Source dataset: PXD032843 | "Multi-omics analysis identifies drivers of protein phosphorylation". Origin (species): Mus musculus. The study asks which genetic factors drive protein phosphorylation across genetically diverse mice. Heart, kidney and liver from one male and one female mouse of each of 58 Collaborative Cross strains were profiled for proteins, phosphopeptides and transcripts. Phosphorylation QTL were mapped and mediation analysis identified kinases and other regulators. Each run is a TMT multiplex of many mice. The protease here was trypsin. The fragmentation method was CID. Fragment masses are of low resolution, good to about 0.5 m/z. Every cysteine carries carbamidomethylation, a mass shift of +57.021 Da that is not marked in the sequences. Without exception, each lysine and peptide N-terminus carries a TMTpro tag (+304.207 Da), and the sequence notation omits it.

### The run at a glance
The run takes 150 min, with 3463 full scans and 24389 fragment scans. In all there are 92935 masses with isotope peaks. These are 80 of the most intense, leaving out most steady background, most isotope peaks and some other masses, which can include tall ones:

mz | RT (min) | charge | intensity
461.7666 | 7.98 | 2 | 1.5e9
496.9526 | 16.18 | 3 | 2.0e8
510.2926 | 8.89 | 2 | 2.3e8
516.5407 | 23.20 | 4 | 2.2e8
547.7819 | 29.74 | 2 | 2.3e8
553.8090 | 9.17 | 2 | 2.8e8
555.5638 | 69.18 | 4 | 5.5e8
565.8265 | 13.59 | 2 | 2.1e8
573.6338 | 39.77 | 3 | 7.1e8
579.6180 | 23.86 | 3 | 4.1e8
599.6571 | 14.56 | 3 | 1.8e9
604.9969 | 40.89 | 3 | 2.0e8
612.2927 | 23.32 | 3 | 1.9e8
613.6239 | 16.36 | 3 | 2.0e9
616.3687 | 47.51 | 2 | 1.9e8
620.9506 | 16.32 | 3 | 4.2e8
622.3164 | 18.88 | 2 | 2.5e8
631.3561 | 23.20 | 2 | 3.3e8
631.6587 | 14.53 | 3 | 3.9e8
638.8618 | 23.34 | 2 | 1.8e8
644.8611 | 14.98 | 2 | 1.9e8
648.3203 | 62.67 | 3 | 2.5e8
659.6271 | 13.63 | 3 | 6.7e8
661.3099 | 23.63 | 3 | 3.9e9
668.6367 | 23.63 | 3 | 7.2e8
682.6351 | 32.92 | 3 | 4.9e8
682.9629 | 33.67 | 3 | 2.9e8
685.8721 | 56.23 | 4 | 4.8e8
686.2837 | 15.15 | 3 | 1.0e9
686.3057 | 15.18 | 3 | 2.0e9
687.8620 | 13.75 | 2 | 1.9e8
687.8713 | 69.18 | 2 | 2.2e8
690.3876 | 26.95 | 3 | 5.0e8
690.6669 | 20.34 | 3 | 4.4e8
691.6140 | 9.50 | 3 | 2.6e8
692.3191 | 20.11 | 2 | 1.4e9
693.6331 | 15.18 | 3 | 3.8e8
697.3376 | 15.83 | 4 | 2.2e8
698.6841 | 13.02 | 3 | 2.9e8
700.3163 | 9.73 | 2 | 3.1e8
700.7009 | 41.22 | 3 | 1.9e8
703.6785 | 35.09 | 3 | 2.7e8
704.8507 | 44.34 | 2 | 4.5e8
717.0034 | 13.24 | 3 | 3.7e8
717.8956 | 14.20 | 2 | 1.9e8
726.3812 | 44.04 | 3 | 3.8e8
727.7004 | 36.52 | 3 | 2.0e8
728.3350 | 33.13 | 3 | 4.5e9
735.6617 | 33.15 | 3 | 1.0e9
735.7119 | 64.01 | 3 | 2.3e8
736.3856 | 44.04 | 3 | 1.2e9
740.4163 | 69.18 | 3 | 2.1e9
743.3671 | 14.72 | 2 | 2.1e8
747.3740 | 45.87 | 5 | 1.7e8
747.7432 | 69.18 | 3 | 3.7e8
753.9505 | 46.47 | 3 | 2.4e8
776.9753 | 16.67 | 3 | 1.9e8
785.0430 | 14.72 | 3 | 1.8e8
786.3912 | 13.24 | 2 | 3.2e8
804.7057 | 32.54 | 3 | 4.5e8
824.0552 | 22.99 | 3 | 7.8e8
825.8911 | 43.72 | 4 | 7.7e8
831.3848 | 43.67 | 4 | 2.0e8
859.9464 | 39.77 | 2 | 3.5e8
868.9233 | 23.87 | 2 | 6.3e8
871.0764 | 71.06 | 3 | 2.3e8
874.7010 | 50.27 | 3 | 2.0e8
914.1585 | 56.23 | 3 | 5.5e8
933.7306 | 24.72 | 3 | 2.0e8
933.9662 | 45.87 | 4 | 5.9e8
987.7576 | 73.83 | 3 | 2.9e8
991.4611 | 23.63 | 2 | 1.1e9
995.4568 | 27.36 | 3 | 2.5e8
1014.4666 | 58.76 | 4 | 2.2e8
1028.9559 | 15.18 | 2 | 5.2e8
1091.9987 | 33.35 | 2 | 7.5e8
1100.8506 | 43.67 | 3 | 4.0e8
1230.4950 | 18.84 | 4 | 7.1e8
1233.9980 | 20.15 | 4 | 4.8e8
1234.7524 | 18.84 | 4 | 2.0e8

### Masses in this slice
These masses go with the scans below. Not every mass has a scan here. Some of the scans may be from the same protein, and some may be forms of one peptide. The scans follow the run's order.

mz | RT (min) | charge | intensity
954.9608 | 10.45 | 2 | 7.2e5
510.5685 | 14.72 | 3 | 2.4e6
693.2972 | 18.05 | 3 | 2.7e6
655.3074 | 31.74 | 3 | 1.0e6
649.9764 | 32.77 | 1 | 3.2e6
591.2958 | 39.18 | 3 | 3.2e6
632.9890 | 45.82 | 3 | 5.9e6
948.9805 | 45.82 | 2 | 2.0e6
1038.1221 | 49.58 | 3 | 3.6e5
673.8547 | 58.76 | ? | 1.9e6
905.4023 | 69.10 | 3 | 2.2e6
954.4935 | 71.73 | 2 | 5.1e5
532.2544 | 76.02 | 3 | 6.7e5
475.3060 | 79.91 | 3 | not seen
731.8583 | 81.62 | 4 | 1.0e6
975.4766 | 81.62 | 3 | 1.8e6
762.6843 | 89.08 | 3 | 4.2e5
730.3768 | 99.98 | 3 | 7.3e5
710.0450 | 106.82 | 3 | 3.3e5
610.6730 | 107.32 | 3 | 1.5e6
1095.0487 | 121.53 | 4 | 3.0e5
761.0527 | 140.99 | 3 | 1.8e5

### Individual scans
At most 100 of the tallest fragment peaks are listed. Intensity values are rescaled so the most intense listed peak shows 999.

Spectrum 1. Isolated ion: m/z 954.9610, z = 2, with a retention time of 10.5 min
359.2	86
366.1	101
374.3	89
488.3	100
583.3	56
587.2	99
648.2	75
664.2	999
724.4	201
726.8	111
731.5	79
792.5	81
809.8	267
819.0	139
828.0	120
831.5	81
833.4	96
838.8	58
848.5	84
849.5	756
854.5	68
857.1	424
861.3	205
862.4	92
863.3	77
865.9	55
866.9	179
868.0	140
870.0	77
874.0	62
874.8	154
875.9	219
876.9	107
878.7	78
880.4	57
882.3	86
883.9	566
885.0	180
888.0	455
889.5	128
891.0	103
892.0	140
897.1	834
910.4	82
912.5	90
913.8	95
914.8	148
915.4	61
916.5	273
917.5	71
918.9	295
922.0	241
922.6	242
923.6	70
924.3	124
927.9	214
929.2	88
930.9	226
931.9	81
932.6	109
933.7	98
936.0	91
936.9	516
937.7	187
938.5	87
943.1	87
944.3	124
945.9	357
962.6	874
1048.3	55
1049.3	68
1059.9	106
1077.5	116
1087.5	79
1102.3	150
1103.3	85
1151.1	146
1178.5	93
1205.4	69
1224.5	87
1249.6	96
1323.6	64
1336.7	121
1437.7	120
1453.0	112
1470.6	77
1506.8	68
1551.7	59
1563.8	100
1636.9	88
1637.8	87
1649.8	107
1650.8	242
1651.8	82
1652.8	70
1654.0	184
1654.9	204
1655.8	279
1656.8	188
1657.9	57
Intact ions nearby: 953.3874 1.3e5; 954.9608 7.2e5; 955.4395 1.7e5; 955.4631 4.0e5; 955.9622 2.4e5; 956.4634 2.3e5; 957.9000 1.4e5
Peptide call: S[+79.9663]TSATDTHHVELAR
Estimated confidence: 0.95
From: Branched-chain alpha-ketoacid dehydrogenase kinase (Bckdk, O55028)
What each peak is:
mz,ion
359.2,y3
488.3,y4
587.2,y5
724.4,y6
731.5,b4
819.0,b13-H3PO4++
849.5,b6-H3PO4
861.3,y7
862.4,y7 isotope
945.9,precursor-H2O++
962.6,y8
1048.3,b7
1077.5,y9
1087.5,b8-H3PO4
1178.5,y10
1224.5,b9-H3PO4
1249.6,y11
1323.6,b10-H3PO4
1336.7,y12
1437.7,y13
1636.9,b13-H3PO4
1637.8,b13-H3PO4 isotope

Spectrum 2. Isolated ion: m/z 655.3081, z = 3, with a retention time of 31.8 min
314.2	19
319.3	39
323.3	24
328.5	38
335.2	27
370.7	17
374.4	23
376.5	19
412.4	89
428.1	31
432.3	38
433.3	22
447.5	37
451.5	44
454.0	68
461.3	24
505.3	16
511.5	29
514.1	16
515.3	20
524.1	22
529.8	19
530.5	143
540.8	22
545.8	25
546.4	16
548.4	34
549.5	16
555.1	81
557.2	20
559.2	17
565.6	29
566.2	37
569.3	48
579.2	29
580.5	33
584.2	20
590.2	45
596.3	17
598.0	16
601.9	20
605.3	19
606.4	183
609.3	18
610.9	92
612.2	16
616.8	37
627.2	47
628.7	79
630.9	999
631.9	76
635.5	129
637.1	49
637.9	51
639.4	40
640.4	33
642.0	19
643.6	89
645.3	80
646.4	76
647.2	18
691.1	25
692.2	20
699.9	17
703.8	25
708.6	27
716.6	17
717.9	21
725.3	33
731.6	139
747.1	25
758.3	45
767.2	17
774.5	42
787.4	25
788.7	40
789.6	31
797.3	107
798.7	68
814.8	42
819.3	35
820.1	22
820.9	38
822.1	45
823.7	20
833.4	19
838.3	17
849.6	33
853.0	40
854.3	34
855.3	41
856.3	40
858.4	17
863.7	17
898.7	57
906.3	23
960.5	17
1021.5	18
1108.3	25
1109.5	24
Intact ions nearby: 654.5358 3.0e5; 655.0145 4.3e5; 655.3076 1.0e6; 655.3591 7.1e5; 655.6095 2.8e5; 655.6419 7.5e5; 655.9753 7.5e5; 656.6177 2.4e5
Peptide call: SS[+79.9663]PSLSDSYSHLSGR
Estimated confidence: 0.55
Other contenders: S[+79.9663]SPSLSDSYSHLSGR - 0.45
From: GRB10-interacting GYF protein 1 (Gigyf1, Q99MR1)
What each peak is (first sequence):
mz,ion
319.3,y3
432.3,y4
461.3,b2-H3PO4
555.1,y10++
569.3,y5
645.3,b4-H3PO4
717.9,b11-H3PO4++
774.5,b12-H3PO4++
960.5,b7-H3PO4

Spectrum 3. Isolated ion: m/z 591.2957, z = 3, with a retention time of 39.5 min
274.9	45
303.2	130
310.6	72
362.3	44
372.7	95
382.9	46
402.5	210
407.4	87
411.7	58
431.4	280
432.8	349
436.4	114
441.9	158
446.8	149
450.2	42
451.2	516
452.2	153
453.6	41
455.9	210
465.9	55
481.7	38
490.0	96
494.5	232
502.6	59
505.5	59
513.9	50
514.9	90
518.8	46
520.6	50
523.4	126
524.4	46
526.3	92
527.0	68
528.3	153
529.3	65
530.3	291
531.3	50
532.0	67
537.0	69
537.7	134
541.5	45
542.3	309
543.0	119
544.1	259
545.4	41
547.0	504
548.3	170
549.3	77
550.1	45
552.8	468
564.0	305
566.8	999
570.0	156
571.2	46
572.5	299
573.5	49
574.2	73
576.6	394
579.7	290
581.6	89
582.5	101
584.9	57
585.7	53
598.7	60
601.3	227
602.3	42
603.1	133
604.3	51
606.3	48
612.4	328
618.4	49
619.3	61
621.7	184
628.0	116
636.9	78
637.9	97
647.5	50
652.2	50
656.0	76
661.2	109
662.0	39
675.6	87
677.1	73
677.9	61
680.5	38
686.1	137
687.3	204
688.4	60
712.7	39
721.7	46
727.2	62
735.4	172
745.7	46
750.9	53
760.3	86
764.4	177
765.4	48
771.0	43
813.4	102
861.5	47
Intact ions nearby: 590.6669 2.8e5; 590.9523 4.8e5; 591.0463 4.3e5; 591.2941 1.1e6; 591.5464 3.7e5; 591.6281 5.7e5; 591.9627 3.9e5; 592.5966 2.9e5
Peptide call: GPLDGS[+79.9663]PYAQVQR
Estimated confidence: 0.99
From: Tensin-2 (Tns2, Q8CGB6)
What each peak is:
mz,ion
303.2,y2
362.3,b1
407.4,b6-H3PO4++
431.4,y7++ or a2
455.9,b7-H3PO4++
494.5,y9-H3PO4++
514.9,y8++
530.3,y4
531.3,y4 isotope
572.5,b3
573.5,b3 isotope
601.3,y5
602.3,y5 isotope
621.7,b9++
687.3,b4
688.4,b4 isotope
735.4,b11++
764.4,y6
765.4,y6 isotope
861.5,y7

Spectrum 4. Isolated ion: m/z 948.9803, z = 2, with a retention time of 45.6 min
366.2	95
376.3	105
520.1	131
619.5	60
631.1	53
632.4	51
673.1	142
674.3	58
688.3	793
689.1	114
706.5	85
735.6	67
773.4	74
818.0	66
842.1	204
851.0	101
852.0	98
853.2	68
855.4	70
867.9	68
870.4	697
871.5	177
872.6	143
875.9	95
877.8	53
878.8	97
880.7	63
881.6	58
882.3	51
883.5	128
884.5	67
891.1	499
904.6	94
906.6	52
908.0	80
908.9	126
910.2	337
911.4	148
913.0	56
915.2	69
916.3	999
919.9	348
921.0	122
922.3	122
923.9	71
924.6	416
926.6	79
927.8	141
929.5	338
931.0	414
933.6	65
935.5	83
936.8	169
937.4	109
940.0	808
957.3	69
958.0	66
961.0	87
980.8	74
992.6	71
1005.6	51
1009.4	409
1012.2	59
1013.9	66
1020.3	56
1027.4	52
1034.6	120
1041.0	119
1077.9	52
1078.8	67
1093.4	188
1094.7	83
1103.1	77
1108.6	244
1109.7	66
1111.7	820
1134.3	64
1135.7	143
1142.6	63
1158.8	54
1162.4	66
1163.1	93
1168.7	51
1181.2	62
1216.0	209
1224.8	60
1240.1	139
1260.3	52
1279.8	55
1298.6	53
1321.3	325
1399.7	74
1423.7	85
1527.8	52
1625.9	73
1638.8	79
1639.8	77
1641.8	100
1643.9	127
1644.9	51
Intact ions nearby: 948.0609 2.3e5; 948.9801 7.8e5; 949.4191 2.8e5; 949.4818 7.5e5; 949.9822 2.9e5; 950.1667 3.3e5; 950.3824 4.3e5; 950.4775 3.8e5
Peptide call: AGSVS[+79.9663]PGSPPYLQPR
Estimated confidence: 0.98
From: Tensin-2 (Tns2, Q8CGB6)
What each peak is:
mz,ion
376.3,b1
520.1,b3
619.5,b4
688.3,b5-H3PO4
689.1,b5-H3PO4 isotope
773.4,y6
855.4,a6
870.4,y7
871.5,y7 isotope
883.5,b6
884.5,b6 isotope
922.3,b7-H2O
929.5,b8-H3PO4
940.0,precursor-H2O++
1009.4,b8-H2O
1027.4,b8
1111.7,y10
1279.8,y12-H3PO4
1399.7,b12-H3PO4
1423.7,y14-H3PO4
1527.8,b13-H3PO4
1625.9,b13

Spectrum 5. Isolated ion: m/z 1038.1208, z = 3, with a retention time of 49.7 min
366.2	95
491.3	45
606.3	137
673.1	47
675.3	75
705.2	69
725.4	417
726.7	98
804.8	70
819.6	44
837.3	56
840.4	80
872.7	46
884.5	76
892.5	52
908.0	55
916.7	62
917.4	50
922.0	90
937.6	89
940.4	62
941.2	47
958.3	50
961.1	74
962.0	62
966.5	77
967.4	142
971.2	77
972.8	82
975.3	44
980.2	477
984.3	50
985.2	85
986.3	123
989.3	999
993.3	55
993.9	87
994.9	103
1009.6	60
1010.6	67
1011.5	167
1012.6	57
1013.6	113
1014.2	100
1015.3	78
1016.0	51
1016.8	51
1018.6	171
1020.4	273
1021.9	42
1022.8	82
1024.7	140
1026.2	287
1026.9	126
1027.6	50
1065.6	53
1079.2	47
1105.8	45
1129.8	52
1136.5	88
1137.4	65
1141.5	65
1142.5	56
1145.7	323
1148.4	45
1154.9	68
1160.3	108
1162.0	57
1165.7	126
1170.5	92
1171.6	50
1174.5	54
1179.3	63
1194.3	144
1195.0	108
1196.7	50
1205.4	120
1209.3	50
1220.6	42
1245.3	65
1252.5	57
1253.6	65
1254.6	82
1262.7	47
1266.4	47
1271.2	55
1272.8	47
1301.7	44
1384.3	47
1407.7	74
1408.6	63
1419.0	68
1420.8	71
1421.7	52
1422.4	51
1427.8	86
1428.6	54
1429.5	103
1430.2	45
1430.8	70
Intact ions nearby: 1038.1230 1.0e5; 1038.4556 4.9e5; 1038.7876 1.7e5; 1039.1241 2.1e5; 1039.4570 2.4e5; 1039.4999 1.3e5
Peptide call: WDS[+79.9663]YENFNQHHEDSVDGALAHTR
Estimated confidence: 0.99
From: Tensin-2 (Tns2, Q8CGB6)
What each peak is:
mz,ion
491.3,b1
606.3,b2
675.3,b3-H3PO4
725.4,y7
726.7,y19+++
840.4,y8
922.0,b11++
937.6,b12-H3PO4++
967.4,y17++ or b5-H3PO4
980.2,b22+++
986.3,b12++
994.9,b13-H3PO4++
1024.7,y18++
1065.6,b5
1141.5,y11
1142.5,y11 isotope
1145.7,b16-H3PO4++
1170.5,y20++
1194.3,b16++
1301.7,b20-H3PO4++
1407.7,y13
1408.6,y13 isotope
1420.8,b22-H3PO4++

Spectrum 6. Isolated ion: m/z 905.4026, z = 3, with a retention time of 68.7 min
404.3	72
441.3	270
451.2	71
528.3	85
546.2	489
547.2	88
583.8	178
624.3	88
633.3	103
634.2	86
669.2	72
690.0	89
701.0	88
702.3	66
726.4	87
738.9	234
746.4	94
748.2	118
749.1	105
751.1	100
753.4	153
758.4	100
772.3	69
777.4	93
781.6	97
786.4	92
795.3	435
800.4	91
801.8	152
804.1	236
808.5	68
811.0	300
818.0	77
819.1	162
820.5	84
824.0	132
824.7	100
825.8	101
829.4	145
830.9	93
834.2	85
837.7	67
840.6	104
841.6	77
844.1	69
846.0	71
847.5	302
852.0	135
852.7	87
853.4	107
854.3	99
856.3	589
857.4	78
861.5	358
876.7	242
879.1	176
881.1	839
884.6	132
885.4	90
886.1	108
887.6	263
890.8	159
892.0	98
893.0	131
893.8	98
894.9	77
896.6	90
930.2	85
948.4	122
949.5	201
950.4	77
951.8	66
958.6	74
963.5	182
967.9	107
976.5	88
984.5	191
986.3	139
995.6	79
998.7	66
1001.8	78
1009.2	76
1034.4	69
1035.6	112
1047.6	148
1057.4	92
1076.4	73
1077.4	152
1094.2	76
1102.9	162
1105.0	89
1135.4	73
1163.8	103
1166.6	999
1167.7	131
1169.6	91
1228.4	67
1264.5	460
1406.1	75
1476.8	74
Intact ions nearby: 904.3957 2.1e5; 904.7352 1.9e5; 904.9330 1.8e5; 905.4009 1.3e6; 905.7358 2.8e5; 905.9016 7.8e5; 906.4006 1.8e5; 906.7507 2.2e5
Peptide call: DNLTLWTSDTQGDEAEAGEGGEN[+0.9840]
Estimated confidence: 0.80
From: 14-3-3 protein zeta/delta (Ywhaz, P63101), if the peptide is right
What each peak is:
mz,ion
546.2,y6-NH3
547.2,y6-NH3 isotope
748.2,b4
781.6,b11-H2O++
819.1,b12++
834.2,y9
861.5,b5
876.7,b13++
963.5,y10
976.5,b15++
1047.6,b6
1076.4,b17++
1105.0,b18++
1135.4,y12
1169.6,b19++

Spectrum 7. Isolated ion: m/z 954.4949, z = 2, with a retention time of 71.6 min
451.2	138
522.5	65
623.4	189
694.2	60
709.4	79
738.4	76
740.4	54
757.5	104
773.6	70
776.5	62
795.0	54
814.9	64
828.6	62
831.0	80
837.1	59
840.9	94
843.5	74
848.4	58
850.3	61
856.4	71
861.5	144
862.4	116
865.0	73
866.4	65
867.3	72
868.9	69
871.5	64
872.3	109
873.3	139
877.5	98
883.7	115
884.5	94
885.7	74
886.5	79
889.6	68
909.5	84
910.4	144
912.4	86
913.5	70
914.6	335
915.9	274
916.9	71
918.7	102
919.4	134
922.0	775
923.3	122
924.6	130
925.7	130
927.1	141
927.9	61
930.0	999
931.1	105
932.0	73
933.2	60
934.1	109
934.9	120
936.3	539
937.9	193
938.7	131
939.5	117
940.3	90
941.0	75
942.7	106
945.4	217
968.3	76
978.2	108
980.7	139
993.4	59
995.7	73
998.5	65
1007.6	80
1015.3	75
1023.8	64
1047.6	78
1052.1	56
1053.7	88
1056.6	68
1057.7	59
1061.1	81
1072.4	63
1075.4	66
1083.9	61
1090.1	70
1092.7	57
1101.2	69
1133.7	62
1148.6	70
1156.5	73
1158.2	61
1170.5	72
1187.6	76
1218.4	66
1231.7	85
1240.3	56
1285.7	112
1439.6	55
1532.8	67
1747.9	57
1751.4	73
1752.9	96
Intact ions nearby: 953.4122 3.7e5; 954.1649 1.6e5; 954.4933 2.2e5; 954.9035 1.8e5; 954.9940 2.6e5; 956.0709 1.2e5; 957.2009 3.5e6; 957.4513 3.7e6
Peptide call: AAY[+79.9663]FGIYDTAK
Estimated confidence: 0.45
Other contenders: AAYFGIY[+79.9663]DTAK - 0.45
From: ADP/ATP translocase 2 (Slc25a5, P51881)
What each peak is (first sequence):
mz,ion
451.2,y1
522.5,y2
623.4,y3
738.4,y4
866.4,a5
945.4,precursor-H2O++
1007.6,b6
1170.5,b7
1285.7,b8
1439.6,b10-H2O
1532.8,y10

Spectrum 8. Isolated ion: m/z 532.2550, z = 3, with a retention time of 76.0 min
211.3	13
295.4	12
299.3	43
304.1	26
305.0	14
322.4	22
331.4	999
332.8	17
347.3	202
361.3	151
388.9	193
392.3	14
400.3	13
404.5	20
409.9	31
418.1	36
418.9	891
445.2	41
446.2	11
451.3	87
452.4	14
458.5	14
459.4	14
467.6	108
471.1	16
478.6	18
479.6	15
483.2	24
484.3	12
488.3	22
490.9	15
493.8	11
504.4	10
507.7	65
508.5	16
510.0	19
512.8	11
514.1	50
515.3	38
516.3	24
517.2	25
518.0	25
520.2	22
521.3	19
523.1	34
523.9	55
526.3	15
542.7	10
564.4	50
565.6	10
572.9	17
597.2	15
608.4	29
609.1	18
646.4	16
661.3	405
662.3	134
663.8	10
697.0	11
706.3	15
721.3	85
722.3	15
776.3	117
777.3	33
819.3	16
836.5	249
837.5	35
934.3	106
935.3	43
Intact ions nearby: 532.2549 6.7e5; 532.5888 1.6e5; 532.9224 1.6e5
Peptide call: SFS[+79.9663]LDPLM[+15.9949]ER
Estimated confidence: 0.55
Other contenders: S[+79.9663]FSLDPLM[+15.9949]ER - 0.40
From: Tensin-2 (Tns2, Q8CGB6)
What each peak is (first sequence):
mz,ion
304.1,y2
331.4,y5++
361.3,b4-H3PO4++
388.9,y6++
418.9,b5-H3PO4++
445.2,y7++
451.3,y3
452.4,y3 isotope
467.6,b5++ or b6-H3PO4++
523.9,b7-H3PO4++
608.4,b3-H3PO4
661.3,y5
662.3,y5 isotope
721.3,b4-H3PO4
722.3,b4-H3PO4 isotope
776.3,y6
777.3,y6 isotope
934.3,b5
935.3,b5 isotope

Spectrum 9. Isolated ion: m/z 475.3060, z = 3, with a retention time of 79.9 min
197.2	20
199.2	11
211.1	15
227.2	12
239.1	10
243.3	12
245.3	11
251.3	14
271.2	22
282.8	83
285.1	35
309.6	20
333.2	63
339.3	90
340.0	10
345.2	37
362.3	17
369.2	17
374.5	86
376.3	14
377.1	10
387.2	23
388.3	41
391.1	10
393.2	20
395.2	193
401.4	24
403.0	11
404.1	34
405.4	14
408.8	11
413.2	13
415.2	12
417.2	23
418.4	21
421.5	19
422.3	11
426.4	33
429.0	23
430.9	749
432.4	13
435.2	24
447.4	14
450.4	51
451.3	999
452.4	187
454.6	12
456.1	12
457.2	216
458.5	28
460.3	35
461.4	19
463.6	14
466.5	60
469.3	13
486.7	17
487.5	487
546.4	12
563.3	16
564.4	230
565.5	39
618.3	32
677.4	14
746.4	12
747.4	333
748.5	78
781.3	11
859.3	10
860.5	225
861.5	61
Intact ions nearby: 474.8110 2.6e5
Peptide call: EALELLK
Estimated confidence: 0.50
Other contenders: AIEELLK - 0.10
From: Alpha-enolase (Eno1, P17182) (or a close relative), if the peptide is right
What each peak is (first sequence):
mz,ion
282.8,y2++
339.3,y3++
374.5,b4++
395.2,y4-NH3++ or y4-H2O++
430.9,b5++
451.3,y1
452.4,y1 isotope
460.3,y5++
487.5,b6++
564.4,y2
565.5,y2 isotope
618.3,b3
747.4,b4
748.5,b4 isotope
860.5,b5
861.5,b5 isotope

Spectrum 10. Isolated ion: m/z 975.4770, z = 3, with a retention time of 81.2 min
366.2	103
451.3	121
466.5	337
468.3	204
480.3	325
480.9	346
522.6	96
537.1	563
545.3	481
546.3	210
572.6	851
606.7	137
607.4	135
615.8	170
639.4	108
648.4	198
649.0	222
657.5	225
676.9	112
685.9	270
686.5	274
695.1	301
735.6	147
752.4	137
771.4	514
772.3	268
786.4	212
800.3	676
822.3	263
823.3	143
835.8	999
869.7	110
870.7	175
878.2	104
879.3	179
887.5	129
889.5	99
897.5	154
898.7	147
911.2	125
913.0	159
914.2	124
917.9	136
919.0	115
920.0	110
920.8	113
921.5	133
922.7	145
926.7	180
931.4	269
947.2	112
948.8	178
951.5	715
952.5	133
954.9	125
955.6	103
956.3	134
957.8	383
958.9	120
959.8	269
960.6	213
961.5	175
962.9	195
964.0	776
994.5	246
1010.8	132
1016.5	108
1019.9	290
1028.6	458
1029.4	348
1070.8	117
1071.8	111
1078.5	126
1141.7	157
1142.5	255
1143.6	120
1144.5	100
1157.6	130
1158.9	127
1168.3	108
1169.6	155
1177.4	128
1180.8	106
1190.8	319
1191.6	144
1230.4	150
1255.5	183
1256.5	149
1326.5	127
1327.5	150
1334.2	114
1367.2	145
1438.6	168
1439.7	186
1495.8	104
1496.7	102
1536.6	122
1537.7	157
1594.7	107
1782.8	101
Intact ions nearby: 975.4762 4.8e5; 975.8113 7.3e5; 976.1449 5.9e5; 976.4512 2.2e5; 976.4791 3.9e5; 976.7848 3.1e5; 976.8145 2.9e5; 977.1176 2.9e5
Peptide call: YPLSGHLASTGPLASTES[+79.9663]PEPSWR
Estimated confidence: 0.95
From: Tensin-2 (Tns2, Q8CGB6)
What each peak is:
mz,ion
468.3,b1
480.3,b6++
537.1,b7++ or a2
545.3,y4
546.3,y4 isotope
572.6,b8++
695.1,b11++
771.4,y6
772.3,y6 isotope
800.3,b13++
822.3,b5
823.3,b5 isotope
835.8,b14++
879.3,b15++
994.5,b17++
1028.6,b18-H3PO4++
1141.7,b20-H3PO4++
1157.6,y10-H3PO4
1180.8,y22++
1190.8,b20++
1255.5,y10
1256.5,y10 isotope
1326.5,y11
1439.7,y12
1536.6,y13

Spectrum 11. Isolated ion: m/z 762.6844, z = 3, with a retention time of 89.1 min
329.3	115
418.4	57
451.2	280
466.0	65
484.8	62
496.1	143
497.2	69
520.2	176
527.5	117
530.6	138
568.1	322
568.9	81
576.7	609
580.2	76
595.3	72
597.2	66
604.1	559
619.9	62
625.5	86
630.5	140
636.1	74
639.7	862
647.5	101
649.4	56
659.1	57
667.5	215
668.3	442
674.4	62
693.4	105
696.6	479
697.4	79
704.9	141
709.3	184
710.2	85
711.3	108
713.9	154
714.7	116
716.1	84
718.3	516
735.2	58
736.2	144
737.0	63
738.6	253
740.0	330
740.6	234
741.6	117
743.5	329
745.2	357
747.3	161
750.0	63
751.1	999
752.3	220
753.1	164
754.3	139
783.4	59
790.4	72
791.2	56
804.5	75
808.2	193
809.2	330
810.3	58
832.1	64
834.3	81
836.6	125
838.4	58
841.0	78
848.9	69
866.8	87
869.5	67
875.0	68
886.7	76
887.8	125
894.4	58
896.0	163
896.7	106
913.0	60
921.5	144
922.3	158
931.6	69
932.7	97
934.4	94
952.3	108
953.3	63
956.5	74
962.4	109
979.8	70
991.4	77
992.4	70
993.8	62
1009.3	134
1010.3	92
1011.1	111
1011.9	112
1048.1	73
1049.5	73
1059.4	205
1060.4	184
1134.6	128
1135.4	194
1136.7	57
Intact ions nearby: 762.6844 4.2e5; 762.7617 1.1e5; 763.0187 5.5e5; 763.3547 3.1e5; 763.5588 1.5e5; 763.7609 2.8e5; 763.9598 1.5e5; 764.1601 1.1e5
Peptide call: ISDYFEFAGGSGPGTS[+79.9663]PGR
Estimated confidence: 0.95
From: Isoform 2 of Serine/threonine-protein kinase tousled-like 2 (Tlk2, O55047-2)
What each peak is:
mz,ion
329.3,y3
418.4,b1
496.1,y4
597.2,y5
668.3,b9++
696.6,b10++
740.0,b11++
751.1,y7
783.4,b4
808.2,y8
896.0,b15++
952.3,y10
953.3,y10 isotope
1009.3,y11
1010.3,y11 isotope
1059.4,b6

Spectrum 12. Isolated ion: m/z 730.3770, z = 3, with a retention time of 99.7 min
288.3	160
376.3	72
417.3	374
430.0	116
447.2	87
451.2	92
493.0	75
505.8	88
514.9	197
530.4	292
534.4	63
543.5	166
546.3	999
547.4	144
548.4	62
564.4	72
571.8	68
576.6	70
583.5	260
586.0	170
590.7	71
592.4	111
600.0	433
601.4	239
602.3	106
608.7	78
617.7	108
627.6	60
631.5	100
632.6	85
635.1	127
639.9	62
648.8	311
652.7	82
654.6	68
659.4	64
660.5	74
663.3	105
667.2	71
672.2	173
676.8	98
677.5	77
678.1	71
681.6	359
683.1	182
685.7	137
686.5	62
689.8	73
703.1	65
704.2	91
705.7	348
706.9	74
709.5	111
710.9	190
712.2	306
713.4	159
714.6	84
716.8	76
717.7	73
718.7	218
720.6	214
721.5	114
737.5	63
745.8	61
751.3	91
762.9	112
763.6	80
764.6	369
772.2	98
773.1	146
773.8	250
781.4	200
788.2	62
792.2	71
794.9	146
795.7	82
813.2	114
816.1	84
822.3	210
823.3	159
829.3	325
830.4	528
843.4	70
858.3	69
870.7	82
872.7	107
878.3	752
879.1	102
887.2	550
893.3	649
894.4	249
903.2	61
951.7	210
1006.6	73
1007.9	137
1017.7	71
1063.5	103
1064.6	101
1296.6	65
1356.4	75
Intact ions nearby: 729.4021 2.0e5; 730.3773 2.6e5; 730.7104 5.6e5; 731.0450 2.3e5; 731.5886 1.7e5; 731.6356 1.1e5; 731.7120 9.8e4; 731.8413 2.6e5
Peptide call: AAVPSGAS[+79.9663]TGIYEALELR
Estimated confidence: 0.70
Other contenders: AAVPSGAST[+79.9663]GIYEALELR - 0.25
From: Alpha-enolase (Eno1, P17182) (or a close relative)
What each peak is (first sequence):
mz,ion
288.3,y2
376.3,b1
417.3,y3
447.2,b2 or y7++
514.9,b9-H3PO4++
530.4,y4
543.5,b10-H3PO4++
546.3,b3
547.4,b3 isotope
592.4,b10++
600.0,b11-H3PO4++
601.4,y5
602.3,y5 isotope
639.9,b11-H2O++
648.8,b11++
681.6,b12-H3PO4++ or y13-H3PO4++
781.4,b14-H3PO4++
794.9,b13++
822.3,y15++
830.4,b14++
887.2,b15++
893.3,y7
894.4,y7 isotope
951.7,b16++
1006.6,y8
1063.5,y9
1296.6,b11

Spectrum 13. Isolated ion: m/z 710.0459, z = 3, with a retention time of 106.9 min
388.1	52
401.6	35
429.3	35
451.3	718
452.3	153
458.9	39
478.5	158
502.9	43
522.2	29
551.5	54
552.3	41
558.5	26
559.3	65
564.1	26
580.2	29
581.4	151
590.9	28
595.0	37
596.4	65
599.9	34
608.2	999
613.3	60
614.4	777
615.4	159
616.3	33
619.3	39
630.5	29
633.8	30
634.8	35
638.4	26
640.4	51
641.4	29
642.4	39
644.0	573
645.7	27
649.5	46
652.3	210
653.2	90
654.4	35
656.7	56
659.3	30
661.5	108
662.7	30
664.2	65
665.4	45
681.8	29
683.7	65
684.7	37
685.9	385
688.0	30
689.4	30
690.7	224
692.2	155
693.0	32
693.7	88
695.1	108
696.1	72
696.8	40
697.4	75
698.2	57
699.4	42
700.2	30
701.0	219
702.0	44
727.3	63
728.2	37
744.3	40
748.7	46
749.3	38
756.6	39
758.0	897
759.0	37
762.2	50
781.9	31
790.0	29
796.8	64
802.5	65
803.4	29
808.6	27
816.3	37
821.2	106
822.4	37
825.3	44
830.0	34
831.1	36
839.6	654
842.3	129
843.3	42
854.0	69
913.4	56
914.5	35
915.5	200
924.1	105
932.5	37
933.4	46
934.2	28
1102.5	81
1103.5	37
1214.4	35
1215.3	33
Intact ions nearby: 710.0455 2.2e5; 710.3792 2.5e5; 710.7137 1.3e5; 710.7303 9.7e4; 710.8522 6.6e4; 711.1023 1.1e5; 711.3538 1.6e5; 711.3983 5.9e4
Peptide call: YIT[+79.9663]PDQLADLYK
Estimated confidence: 0.99
From: Alpha-enolase (Eno1, P17182)
What each peak is:
mz,ion
451.3,y1
452.3,y1 isotope
581.4,b2
608.2,b7++
614.4,y2
615.4,y2 isotope
644.0,b8++
652.3,b9-H3PO4++
727.3,y3
728.2,y3 isotope
744.3,b3-H2O
758.0,b10++
839.6,b11++
842.3,y4 or b4-NH3
913.4,y5
914.5,y5 isotope
1102.5,b6
1103.5,b6 isotope

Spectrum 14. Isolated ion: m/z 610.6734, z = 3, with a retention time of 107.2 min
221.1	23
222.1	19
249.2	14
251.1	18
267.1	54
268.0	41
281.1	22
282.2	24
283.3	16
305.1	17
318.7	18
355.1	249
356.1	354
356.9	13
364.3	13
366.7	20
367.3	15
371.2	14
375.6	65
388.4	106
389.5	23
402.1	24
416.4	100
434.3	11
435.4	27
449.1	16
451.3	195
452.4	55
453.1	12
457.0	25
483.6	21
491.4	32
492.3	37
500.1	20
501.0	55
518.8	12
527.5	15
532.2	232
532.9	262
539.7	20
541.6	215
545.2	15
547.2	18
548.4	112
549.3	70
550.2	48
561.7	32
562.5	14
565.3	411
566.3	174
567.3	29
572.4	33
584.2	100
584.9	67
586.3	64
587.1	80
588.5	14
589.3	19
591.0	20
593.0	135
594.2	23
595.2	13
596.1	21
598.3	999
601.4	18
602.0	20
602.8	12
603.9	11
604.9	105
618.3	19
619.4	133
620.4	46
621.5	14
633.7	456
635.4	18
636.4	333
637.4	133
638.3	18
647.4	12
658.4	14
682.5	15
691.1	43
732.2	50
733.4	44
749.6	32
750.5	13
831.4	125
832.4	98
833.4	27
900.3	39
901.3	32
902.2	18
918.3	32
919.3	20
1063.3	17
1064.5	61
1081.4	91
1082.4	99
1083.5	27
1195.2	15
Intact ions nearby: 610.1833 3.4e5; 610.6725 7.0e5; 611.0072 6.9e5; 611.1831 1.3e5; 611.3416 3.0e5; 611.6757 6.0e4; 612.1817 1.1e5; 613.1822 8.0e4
Peptide call: S[+79.9663]FLVSYIANK
Estimated confidence: 0.99
From: Glutamine--tRNA ligase (Qars1, Q8BML9)
What each peak is:
mz,ion
416.4,b4++
451.3,y1
452.4,y1 isotope
457.0,y5++
492.3,b6-H3PO4++
532.2,b6-H2O++
541.6,b6++ or y7-NH3++
548.4,y2-NH3
565.3,y2
566.3,y2 isotope
584.2,b8-H3PO4++
598.3,b7++
604.9,precursor-H2O+++
619.4,b2 or y3-NH3
633.7,b8++
636.4,y3
637.4,y3 isotope
733.4,b4-H3PO4
749.6,y4
750.5,y4 isotope
831.4,b4
918.3,b5
919.3,b5 isotope
1081.4,b6

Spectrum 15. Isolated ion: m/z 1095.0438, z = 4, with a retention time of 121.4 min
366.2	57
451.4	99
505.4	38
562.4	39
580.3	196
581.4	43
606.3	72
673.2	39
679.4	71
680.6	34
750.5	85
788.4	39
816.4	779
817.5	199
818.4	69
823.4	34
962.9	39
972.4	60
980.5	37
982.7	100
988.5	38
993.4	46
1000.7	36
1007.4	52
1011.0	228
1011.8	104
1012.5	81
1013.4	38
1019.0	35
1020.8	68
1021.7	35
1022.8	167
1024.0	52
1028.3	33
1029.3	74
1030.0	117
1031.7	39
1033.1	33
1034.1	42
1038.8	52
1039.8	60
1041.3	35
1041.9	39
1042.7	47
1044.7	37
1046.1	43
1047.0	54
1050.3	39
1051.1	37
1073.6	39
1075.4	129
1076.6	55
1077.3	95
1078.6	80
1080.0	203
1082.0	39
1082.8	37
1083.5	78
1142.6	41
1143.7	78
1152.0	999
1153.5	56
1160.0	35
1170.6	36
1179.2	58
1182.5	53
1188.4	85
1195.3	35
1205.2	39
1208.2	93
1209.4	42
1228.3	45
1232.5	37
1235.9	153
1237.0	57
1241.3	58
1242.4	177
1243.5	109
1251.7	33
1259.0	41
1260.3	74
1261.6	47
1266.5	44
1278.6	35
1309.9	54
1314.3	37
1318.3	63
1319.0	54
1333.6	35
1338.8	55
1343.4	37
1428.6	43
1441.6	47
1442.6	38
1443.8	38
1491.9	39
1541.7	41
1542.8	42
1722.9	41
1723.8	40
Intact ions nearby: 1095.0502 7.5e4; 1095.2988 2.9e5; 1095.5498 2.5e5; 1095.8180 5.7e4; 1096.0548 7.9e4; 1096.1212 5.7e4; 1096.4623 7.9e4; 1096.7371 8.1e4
Peptide call: EATPLPPPENSSS[+79.9663]PSSLPALGPLWTTNEEGGEAVEK
Estimated confidence: 0.50
Other contenders: EATPLPPPENSS[+79.9663]SPSSLPALGPLWTTNEEGGEAVEK - 0.10; EATPLPPPENS[+79.9663]SSPSSLPALGPLWTTNEEGGEAVEK - 0.10; EATPLPPPENSSSPSS[+79.9663]LPALGPLWTTNEEGGEAVEK - 0.05
From: GRB10-interacting GYF protein 1 (Gigyf1, Q99MR1), if the peptide is right
What each peak is (first sequence):
mz,ion
451.4,y1
505.4,b2
580.3,y2
581.4,y2 isotope
606.3,b3
679.4,y3
680.6,y3 isotope
750.5,y4
816.4,b5
817.5,b5 isotope
982.7,y15++ or a7
993.4,y7
1011.0,y16++
1073.6,b19-H3PO4++
1152.0,y19++
1208.2,y20++

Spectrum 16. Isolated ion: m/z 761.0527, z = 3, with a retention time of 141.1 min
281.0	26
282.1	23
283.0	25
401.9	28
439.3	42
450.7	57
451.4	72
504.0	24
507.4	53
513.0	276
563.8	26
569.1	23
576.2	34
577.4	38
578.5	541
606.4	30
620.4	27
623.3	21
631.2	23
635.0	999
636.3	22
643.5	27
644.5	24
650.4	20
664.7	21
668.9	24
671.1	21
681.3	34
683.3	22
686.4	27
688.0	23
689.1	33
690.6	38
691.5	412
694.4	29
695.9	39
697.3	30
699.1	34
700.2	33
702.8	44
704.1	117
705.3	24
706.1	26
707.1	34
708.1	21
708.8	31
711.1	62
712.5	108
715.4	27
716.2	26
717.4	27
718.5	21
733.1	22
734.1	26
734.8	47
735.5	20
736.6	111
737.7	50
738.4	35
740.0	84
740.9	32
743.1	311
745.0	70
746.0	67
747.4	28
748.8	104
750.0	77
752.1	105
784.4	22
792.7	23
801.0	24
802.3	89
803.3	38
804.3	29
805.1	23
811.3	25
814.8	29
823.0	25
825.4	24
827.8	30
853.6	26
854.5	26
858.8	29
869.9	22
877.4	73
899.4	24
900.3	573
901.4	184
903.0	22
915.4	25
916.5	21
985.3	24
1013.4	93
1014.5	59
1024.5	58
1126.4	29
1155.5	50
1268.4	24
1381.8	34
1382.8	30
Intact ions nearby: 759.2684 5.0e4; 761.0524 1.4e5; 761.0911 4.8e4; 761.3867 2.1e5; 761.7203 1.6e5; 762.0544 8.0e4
Peptide call: LAMQEFMILPVGAS[+79.9663]SFR
Estimated confidence: 0.55
Other contenders: LAMQEFMILPVGASS[+79.9663]FR - 0.45
From: Alpha-enolase (Eno1, P17182)
What each peak is (first sequence):
mz,ion
513.0,b6++
576.2,y4
578.5,b7++
635.0,b8++
691.5,b9++
704.1,y6
740.0,b10++
802.3,y8-H3PO4
877.4,b5
900.3,y8
901.4,y8 isotope
915.4,y9-H3PO4
1013.4,y9
1014.5,y9 isotope
1024.5,b6
1126.4,y10
1155.5,b7
1381.8,b9
1382.8,b9 isotope

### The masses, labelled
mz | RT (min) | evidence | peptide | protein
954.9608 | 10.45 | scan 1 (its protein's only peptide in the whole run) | S[+79.9663]TSATDTHHVELAR | Bckdk (rests on one peptide)
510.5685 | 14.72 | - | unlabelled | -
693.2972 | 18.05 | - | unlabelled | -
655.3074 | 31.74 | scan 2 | SS[+79.9663]PSLSDSYSHLSGR (site uncertain) | Gigyf1
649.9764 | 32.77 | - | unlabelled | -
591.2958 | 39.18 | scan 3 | GPLDGS[+79.9663]PYAQVQR | Tns2
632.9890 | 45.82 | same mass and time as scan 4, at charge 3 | AGSVS[+79.9663]PGSPPYLQPR | Tns2
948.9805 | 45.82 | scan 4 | AGSVS[+79.9663]PGSPPYLQPR | Tns2
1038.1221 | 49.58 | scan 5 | WDS[+79.9663]YENFNQHHEDSVDGALAHTR | Tns2
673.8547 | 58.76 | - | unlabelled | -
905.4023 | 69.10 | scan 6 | DNLTLWTSDTQGDEAEAGEGGEN[+0.9840] (uncertain) | Ywhaz, if the peptide is right
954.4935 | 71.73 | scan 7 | AAY[+79.9663]FGIYDTAK (site uncertain) | Slc25a5
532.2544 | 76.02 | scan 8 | SFS[+79.9663]LDPLM[+15.9949]ER (site uncertain) | Tns2
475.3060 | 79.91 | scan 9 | EALELLK (uncertain) | Eno1 (or a close relative), if the peptide is right
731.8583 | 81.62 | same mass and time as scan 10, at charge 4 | YPLSGHLASTGPLASTES[+79.9663]PEPSWR | Tns2
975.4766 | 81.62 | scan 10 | YPLSGHLASTGPLASTES[+79.9663]PEPSWR | Tns2
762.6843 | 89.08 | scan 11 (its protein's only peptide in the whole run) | ISDYFEFAGGSGPGTS[+79.9663]PGR | Tlk2 (rests on one peptide)
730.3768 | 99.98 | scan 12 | AAVPSGAS[+79.9663]TGIYEALELR (site uncertain) | Eno1 (or a close relative)
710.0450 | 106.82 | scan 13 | YIT[+79.9663]PDQLADLYK | Eno1
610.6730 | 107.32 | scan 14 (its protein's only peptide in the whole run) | S[+79.9663]FLVSYIANK | Qars1 (rests on one peptide)
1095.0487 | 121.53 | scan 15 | EATPLPPPENSSS[+79.9663]PSSLPALGPLWTTNEEGGEAVEK (only a guess) | Gigyf1, if the peptide is right
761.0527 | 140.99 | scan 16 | LAMQEFMILPVGAS[+79.9663]SFR (site uncertain) | Eno1

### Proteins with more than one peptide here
- Scans 3, 4, 5, 8 and 10: 5 peptides of Tensin-2 (Tns2, Q8CGB6). These scans cover residues 118-127, 453-488, 828-842 and 857-880 of its 1400 residues.
- Scans 12, 13 and 16: 3 peptides of Alpha-enolase (Eno1, P17182). These scans cover residues 33-50, 163-179 and 270-281 of its 434 residues. 1 of the peptides could also come from a close relative. Scan 9 may belong here too.